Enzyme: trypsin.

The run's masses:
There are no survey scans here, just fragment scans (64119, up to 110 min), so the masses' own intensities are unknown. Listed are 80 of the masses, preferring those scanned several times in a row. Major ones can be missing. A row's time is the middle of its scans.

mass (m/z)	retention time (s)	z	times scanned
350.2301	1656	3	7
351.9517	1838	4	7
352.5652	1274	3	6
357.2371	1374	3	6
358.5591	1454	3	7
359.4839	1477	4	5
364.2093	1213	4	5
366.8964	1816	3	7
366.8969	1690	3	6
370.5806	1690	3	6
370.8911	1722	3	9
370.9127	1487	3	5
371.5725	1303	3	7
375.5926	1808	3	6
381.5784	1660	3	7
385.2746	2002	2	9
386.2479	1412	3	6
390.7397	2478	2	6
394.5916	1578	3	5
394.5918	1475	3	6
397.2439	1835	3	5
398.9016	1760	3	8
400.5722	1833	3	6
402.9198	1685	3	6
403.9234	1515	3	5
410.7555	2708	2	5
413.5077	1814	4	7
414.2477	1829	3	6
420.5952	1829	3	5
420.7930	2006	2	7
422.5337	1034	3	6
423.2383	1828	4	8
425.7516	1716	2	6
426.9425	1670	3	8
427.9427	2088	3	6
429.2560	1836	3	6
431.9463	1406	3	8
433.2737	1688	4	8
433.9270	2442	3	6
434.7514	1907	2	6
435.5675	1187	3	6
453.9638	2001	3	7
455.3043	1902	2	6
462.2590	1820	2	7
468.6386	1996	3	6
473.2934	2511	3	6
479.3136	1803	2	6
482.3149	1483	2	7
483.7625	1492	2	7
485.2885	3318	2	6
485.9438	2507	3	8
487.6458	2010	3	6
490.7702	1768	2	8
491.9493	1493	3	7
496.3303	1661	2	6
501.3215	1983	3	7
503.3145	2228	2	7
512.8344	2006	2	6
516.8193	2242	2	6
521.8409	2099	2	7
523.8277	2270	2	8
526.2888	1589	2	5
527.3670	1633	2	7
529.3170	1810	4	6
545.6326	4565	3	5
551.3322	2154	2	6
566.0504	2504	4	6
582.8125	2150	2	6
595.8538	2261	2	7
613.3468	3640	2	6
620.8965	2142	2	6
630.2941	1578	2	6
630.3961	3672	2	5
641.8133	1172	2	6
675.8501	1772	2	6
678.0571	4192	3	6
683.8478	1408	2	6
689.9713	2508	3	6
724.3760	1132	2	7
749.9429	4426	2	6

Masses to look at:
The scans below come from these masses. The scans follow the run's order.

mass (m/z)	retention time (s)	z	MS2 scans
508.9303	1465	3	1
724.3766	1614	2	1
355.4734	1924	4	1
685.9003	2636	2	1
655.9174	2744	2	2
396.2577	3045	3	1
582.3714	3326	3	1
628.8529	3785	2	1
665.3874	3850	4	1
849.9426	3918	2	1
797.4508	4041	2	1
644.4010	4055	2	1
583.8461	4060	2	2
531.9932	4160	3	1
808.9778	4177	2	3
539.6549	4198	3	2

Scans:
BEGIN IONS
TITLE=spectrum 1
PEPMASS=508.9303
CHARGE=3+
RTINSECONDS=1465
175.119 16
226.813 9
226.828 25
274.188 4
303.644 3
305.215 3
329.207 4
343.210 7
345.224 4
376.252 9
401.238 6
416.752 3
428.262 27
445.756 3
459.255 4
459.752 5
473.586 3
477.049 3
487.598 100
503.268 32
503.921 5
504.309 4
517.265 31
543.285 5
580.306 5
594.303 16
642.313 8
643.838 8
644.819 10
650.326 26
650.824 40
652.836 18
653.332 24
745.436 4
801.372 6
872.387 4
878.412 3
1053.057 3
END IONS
Assignment: [TMTpro]-AQREEDM[Oxidation]AVR [90%]
Fragment matches: 175.119 y1, 274.188 y2, 305.215 intact tag, 345.224 y3, 376.252 b1, 428.262 y4-CH4SO, 459.752 b5++, 487.598 precursor-CH4SO+++, 504.309 b2, 517.265 b6++, 543.285 y5-CH4SO, 801.372 y7-CH4SO

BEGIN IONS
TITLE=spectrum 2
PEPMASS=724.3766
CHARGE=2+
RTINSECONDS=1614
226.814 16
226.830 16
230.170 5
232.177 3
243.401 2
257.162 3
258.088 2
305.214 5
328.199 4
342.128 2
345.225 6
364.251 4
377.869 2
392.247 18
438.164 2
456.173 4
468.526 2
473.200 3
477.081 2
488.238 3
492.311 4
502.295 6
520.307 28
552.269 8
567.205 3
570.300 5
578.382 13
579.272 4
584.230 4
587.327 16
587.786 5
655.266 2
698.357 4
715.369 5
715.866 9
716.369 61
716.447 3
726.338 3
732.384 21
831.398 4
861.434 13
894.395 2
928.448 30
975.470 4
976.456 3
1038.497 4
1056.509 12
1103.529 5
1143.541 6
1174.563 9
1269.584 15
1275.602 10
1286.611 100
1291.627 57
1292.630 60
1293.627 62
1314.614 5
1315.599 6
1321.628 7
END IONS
Assignment: [TMTpro]-SQPDENQAVR [99%]
Fragment matches: 257.162 y2-NH3, 305.214 intact tag, 328.199 y3-NH3, 342.128 int. PDE, 345.225 y3, 364.251 a1, 392.247 b1, 456.173 int. PDEN, 492.311 a2, 502.295 b2-H2O, 520.307 b2, 570.300 y5-NH3, 584.230 int. PDENQ, 587.327 y5, 655.266 int. PDENQA, 698.357 y6-H2O, 715.369 precursor-H2O++, 715.866 precursor-NH3++, 716.369 y6, 732.384 b4, 831.398 y7, 861.434 b5, 928.448 y8, 975.470 b6, 1038.497 y9-H2O, 1056.509 y9, 1103.529 b7, 1174.563 b8

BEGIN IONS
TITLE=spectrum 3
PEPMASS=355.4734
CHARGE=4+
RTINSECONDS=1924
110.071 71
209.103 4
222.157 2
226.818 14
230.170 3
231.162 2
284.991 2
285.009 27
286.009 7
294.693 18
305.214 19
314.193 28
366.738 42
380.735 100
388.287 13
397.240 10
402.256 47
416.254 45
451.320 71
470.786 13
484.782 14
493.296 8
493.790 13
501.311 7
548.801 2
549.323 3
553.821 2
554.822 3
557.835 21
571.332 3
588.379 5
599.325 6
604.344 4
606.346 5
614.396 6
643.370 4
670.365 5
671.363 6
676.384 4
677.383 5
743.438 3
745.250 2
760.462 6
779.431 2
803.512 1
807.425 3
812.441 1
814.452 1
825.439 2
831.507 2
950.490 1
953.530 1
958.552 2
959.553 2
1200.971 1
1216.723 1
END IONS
Assignment: [TMTpro]-RGLEAHK[TMTpro] [95%]
Fragment matches: 110.071 imm H, 209.103 int. AH, 231.162 b1++, 294.693 y2++, 305.214 intact tag, 380.735 b4++, 416.254 b5++, 451.320 y1, 484.782 b6++, 501.311 b2-NH3, 588.379 y2, 614.396 b3-NH3, 743.438 b4-NH3, 760.462 b4, 831.507 b5

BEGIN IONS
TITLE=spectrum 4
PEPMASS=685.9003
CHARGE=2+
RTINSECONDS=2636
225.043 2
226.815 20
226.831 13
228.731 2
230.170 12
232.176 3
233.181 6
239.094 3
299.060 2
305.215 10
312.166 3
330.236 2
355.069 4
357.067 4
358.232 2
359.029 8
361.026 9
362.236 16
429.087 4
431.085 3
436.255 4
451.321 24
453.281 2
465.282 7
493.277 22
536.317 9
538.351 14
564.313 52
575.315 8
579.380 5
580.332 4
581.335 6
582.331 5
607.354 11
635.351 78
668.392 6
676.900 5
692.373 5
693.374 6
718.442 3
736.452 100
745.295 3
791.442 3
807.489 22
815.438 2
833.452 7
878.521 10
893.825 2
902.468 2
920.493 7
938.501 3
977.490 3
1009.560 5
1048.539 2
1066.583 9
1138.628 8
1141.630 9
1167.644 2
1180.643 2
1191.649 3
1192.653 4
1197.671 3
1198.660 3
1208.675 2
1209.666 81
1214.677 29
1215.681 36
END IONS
Assignment: [TMTpro]-GMAAPTSK[TMTpro] [99%]
Fragment matches: 305.215 intact tag, 362.236 b1, 451.321 y1, 465.282 a2, 493.277 b2, 536.317 a3, 538.351 y2, 564.313 b3, 607.354 a4, 635.351 b4, 676.900 precursor-H2O++, 718.442 y4-H2O, 736.452 y4, 807.489 y5, 815.438 b6-H2O, 833.452 b6, 878.521 y6, 902.468 b7-H2O, 1009.560 y7

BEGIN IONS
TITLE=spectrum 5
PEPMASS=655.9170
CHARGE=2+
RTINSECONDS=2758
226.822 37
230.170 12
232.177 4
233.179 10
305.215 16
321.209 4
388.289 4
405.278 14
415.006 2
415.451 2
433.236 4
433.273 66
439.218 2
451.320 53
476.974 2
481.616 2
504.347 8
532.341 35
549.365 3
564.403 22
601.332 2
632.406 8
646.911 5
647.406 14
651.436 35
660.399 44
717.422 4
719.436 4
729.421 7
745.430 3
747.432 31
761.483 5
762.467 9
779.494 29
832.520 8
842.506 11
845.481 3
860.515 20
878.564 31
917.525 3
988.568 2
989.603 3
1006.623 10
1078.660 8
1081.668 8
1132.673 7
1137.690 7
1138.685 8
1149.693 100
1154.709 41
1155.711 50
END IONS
Assignment: [TMTpro]-QVAGSLK[TMTpro] [95%]
Fragment matches: 305.215 intact tag, 405.278 a1, 433.273 b1, 451.320 y1, 504.347 a2, 532.341 b2, 564.403 y2, 632.406 a4, 646.911 precursor-H2O++, 647.406 precursor-NH3++, 651.436 y3, 660.399 b4, 719.436 a5, 729.421 b5-H2O, 747.432 b5, 761.483 y5-H2O, 762.467 y5-NH3, 779.494 y5, 832.520 a6, 842.506 b6-H2O, 860.515 b6, 878.564 y6

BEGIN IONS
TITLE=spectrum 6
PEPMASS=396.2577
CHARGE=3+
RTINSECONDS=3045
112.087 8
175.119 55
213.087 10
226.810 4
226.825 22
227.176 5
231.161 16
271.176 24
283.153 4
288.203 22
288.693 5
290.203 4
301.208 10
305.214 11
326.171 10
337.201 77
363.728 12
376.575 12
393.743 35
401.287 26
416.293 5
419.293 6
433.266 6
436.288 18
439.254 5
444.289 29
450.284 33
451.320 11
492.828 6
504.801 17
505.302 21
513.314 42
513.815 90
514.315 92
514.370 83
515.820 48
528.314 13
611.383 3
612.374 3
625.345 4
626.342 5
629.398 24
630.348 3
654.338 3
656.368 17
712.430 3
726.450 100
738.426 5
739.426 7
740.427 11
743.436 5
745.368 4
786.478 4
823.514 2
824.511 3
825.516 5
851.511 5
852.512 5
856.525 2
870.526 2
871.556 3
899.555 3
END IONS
Assignment: [TMTpro]-RPDLIIR [99%]
Fragment matches: 112.087 imm R-NH3, 175.119 y1, 213.087 int. PD, 227.176 int. LI, 231.161 b1++, 271.176 y2-NH3, 288.203 y2, 305.214 intact tag, 326.171 int. PDL, 337.201 b3++, 363.728 y6++, 393.743 b4++, 401.287 y3, 439.254 int. PDLI, 450.284 b5++, 514.370 y4, 611.383 y5-H2O, 612.374 y5-NH3, 629.398 y5, 656.368 b3-NH3, 726.450 y6, 786.478 b4, 899.555 b5

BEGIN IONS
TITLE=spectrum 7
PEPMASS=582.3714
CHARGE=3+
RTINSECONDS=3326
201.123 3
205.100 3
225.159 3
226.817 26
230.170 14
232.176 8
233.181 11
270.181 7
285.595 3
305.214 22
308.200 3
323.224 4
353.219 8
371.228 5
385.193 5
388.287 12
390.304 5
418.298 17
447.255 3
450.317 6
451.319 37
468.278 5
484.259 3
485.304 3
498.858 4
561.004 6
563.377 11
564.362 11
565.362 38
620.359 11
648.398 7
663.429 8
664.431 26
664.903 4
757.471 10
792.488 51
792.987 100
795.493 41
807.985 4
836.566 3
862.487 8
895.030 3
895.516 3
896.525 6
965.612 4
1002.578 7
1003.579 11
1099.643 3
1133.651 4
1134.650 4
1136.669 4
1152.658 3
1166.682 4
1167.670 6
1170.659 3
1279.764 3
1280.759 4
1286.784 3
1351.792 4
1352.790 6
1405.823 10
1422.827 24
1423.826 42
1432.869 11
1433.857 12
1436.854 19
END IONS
Assignment: [TMTpro]-LSDEIK[TMTpro]K[TMTpro] [75%]; else [TMTpro]-LSDELK[TMTpro]K[TMTpro] [15%]
Mass alone cannot separate the I and L versions.
Fragment matches for the leading candidate: 305.214 intact tag, 390.304 a1, 418.298 b1, 451.319 y1, 498.858 y3++, 563.377 y4++, 620.359 b3, 862.487 b5

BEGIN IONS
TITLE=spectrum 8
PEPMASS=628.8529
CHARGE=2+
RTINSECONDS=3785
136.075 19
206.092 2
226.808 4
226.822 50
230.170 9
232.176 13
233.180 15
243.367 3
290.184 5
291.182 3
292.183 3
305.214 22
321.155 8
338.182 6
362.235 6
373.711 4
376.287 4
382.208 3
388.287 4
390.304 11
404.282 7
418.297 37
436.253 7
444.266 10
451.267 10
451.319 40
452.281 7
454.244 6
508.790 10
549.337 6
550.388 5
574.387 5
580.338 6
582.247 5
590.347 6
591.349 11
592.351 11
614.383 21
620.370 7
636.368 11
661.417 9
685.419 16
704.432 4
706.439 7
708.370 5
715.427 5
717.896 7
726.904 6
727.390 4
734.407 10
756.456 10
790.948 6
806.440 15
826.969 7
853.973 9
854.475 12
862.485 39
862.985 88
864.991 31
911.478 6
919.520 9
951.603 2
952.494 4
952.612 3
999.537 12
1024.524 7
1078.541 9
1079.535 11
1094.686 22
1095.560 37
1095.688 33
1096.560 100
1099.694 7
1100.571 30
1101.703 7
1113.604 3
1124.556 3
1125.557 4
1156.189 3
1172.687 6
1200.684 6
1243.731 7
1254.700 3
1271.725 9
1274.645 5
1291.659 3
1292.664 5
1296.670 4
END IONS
Assignment: [TMTpro]-MIAGELYR [90%]
Fragment matches: 136.075 imm Y, 305.214 intact tag, 321.155 y2-NH3, 338.182 y2, 436.253 b1, 451.267 y3, 549.337 b2, 620.370 b3, 708.370 y6, 806.440 b5, 919.520 b6

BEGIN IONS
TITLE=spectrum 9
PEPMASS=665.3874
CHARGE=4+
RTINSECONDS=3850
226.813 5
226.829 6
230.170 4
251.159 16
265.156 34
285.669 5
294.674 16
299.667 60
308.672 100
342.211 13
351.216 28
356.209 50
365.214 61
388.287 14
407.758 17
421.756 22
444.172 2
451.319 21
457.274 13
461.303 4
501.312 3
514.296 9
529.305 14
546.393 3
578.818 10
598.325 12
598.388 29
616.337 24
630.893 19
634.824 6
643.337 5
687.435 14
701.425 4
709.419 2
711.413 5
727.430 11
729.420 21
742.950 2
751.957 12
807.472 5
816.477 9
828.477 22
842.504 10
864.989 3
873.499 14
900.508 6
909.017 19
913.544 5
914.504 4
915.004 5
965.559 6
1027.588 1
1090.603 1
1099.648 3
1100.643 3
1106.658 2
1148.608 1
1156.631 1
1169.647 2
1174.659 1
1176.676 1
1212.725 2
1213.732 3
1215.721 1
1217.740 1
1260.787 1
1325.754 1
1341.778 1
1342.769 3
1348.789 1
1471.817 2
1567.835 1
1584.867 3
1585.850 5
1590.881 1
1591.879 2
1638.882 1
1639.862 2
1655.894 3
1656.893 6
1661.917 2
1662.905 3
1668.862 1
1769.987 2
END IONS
Assignment: [TMTpro]-SHSLIANEELK[TMTpro]TEFK[TMTpro] [99%]
Fragment matches: 265.156 b2++, 299.667 b3-H2O++, 308.672 b3++, 356.209 b4-H2O++, 365.214 b4++, 421.756 b5++, 444.172 int. ANEE, 451.319 y1, 457.274 b6++, 501.312 a2, 514.296 b7++, 529.305 b2, 546.393 int. LK[TMTpro], 578.818 b8++, 598.325 b3-H2O, 598.388 y2, 616.337 b3, 630.893 y5++, 634.824 b9-NH3++, 643.337 b9++, 687.435 y6++, 701.425 a4, 709.419 y3-H2O, 711.413 b4-H2O, 727.430 y3, 729.420 b4, 742.950 y7-H2O++, 751.957 y7++, 807.472 y8-H2O++, 816.477 y8++, 828.477 y4, 842.504 b5, 864.989 y9-NH3++, 873.499 y9++, 900.508 y10-NH3++, 909.017 y10++, 913.544 b6, 965.559 y11++, 1027.588 b7, 1156.631 b8, 1260.787 y5

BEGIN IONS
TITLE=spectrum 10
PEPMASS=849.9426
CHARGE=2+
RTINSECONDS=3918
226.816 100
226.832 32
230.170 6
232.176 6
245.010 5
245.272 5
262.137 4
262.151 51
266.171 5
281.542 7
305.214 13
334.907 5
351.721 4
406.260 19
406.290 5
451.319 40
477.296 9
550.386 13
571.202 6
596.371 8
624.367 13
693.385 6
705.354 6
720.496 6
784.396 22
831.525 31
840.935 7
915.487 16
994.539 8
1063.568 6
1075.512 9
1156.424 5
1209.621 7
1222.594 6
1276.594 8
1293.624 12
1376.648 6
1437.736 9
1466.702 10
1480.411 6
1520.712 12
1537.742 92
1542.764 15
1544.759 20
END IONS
Assignment: [TMTpro]-TAFC[Carbamidomethyl]PISQIDSR [99%]
Fragment matches: 262.151 y2, 305.214 intact tag, 406.260 b1, 477.296 b2, 596.371 a3, 624.367 b3, 705.354 y6, 784.396 b4, 840.935 precursor-H2O++, 915.487 y8, 994.539 b6, 1063.568 b7-H2O, 1075.512 y9, 1209.621 b8, 1222.594 y10, 1276.594 y11-NH3, 1293.624 y11, 1437.736 b10

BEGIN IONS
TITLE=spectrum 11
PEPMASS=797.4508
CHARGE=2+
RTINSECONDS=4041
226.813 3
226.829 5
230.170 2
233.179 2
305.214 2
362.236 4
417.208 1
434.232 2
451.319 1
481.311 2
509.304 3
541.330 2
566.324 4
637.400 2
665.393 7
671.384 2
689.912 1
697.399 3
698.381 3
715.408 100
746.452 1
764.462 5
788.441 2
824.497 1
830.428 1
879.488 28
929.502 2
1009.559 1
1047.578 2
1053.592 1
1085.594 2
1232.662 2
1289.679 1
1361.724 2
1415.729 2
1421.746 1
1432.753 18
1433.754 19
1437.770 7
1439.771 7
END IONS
Assignment: [TMTpro]-GFGVVDPAISTAR [99%]
Fragment matches: 305.214 intact tag, 362.236 b1, 417.208 y4-NH3, 434.232 y4, 481.311 a2, 509.304 b2, 566.324 b3, 637.400 a4, 665.393 b4, 697.399 y7-H2O, 698.381 y7-NH3, 715.408 y7, 746.452 b5-H2O, 764.462 b5, 788.441 precursor-H2O++, 830.428 y8, 879.488 b6, 929.502 y9, 1047.578 b8, 1085.594 y11, 1232.662 y12

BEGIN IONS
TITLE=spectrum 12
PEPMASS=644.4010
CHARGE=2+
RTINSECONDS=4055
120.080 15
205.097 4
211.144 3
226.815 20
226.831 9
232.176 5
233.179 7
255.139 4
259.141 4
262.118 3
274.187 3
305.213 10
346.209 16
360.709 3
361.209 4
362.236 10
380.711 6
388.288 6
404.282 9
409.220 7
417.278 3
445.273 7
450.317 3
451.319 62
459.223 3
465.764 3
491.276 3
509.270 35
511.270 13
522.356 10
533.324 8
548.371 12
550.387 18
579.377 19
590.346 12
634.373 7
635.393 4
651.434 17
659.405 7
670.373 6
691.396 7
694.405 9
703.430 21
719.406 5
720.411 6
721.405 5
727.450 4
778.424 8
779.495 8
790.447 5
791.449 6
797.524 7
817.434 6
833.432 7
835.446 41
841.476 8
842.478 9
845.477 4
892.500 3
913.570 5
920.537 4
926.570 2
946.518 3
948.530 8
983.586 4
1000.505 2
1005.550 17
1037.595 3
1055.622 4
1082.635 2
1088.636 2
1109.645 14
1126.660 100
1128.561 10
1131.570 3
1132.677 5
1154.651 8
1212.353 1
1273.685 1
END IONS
Assignment: [TMTpro]-GQ[Deamidated]VLPLVTR [60%]; else [TMTpro]-GFAGTVK[TMTpro] [15%]; else other [25%]
Another sequence also explains some of the peaks.
Fragment matches for the leading candidate: 259.141 y2-NH3, 305.213 intact tag, 362.236 b1, 491.276 b2, 590.346 b3, 635.393 precursor-H2O++, 703.430 b4, 797.524 y7, 913.570 b6, 926.570 y8

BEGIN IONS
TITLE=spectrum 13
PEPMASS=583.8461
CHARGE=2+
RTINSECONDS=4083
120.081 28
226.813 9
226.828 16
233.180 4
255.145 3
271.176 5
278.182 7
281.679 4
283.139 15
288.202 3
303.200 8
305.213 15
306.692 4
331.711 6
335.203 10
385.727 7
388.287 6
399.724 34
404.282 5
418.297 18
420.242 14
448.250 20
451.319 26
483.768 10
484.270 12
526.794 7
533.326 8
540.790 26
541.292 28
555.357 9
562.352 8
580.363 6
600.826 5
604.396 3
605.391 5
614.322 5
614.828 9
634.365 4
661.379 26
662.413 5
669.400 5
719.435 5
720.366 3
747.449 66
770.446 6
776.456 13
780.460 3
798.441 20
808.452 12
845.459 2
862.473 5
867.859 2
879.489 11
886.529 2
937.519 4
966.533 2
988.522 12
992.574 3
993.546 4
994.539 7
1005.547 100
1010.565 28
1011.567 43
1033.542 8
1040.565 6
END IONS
Assignment: [TMTpro]-DLQFALR [95%]
Fragment matches: 120.081 imm F, 271.176 y2-NH3, 288.202 y2, 305.213 intact tag, 420.242 b1, 533.326 b2, 634.365 y5, 661.379 b3, 747.449 y6, 780.460 a4, 808.452 b4, 862.473 b5-NH3, 879.489 b5, 992.574 b6

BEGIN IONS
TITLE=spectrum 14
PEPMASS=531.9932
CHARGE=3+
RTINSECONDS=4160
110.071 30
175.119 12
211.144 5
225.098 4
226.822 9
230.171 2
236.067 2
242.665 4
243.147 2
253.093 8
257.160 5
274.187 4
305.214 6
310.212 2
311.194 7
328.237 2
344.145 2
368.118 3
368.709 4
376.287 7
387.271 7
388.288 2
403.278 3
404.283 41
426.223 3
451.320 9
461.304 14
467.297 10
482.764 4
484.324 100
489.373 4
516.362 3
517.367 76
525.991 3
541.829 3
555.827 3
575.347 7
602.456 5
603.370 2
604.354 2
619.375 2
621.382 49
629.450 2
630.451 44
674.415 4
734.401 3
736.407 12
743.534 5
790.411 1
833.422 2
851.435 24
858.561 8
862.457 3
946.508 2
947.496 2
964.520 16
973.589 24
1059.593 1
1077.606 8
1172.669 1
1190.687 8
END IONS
Assignment: [TMTpro]-VLIIDDHPIVR [99%]
Fragment matches: 110.071 imm H, 175.119 y1, 211.144 int. PI, 225.098 int. DH-CO, 242.665 y4++, 253.093 int. DH, 257.160 y2-NH3, 274.187 y2, 305.214 intact tag, 310.212 int. PIV, 311.194 y5++, 344.145 int. IDD, 368.118 int. DDH, 368.709 y6++, 376.287 a1, 387.271 y3, 404.283 b1, 426.223 y7++, 467.297 y4-NH3, 482.764 y8++, 484.324 y4, 489.373 a2, 517.367 b2, 525.991 precursor-H2O+++, 555.827 b7++, 602.456 a3, 604.354 b8++, 621.382 y5, 630.451 b3, 736.407 y6, 743.534 b4, 833.422 y7-H2O, 851.435 y7, 858.561 b5, 946.508 y8-H2O, 947.496 y8-NH3, 964.520 y8, 973.589 b6, 1059.593 y9-H2O, 1077.606 y9, 1172.669 y10-H2O, 1190.687 y10

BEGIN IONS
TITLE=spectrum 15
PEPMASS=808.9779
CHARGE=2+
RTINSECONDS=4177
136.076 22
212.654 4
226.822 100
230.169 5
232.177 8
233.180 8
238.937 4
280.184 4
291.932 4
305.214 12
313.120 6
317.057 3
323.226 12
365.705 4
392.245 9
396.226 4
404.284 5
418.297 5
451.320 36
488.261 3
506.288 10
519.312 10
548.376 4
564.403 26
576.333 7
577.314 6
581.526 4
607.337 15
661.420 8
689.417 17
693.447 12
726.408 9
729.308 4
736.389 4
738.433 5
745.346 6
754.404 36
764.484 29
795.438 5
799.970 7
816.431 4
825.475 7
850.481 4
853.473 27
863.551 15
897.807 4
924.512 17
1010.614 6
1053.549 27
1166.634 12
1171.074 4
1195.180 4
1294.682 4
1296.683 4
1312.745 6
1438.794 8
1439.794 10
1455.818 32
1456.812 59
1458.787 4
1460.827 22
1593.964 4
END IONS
Assignment: [TMTpro]-SNTFVAELK[TMTpro] [99%]
Fragment matches: 305.214 intact tag, 392.245 b1, 451.320 y1, 506.288 b2, 564.403 y2, 607.337 b3, 693.447 y3, 726.408 a4, 736.389 b4-H2O, 754.404 b4, 764.484 y4, 799.970 precursor-H2O++, 825.475 a5, 853.473 b5, 863.551 y5, 924.512 b6, 1010.614 y6, 1053.549 b7, 1166.634 b8

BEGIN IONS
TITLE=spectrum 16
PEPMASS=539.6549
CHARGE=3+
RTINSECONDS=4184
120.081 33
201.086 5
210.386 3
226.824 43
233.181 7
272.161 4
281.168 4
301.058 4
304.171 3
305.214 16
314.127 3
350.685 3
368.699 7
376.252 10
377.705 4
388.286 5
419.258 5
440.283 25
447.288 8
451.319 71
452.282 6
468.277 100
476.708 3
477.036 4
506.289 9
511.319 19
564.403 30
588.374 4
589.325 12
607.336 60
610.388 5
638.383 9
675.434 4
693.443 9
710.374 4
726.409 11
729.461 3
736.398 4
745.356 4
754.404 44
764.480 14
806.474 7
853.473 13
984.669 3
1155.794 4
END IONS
Same neutral mass as scan 15, in a different charge state and at about the same time. The peaks in common include scan 15's b2, b3, b4, b5, y1, y2, y3 and y4.
Assignment: [TMTpro]-SNTFVAELK[TMTpro] [98%]
Fragment matches: 120.081 imm F, 201.086 int. AE, 305.214 intact tag, 451.319 y1, 506.289 b2, 564.403 y2, 589.325 b3-H2O, 607.336 b3, 675.434 y3-H2O, 693.443 y3, 726.409 a4, 736.398 b4-H2O, 754.404 b4, 764.480 y4, 853.473 b5

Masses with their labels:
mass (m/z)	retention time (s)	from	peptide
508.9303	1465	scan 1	[TMTpro]-AQREEDM[Oxidation]AVR
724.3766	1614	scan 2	[TMTpro]-SQPDENQAVR
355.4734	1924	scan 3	[TMTpro]-RGLEAHK[TMTpro]
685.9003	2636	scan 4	[TMTpro]-GMAAPTSK[TMTpro]
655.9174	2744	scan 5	[TMTpro]-QVAGSLK[TMTpro]
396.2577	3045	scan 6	[TMTpro]-RPDLIIR
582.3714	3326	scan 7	[TMTpro]-LSDEIK[TMTpro]K[TMTpro] (I or L uncertain)
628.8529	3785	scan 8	[TMTpro]-MIAGELYR
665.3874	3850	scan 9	[TMTpro]-SHSLIANEELK[TMTpro]TEFK[TMTpro]
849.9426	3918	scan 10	[TMTpro]-TAFC[Carbamidomethyl]PISQIDSR
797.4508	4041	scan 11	[TMTpro]-GFGVVDPAISTAR
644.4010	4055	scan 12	[TMTpro]-GQ[Deamidated]VLPLVTR (uncertain)
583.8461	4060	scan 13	[TMTpro]-DLQFALR
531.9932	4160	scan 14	[TMTpro]-VLIIDDHPIVR
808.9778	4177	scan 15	[TMTpro]-SNTFVAELK[TMTpro]
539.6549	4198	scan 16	[TMTpro]-SNTFVAELK[TMTpro]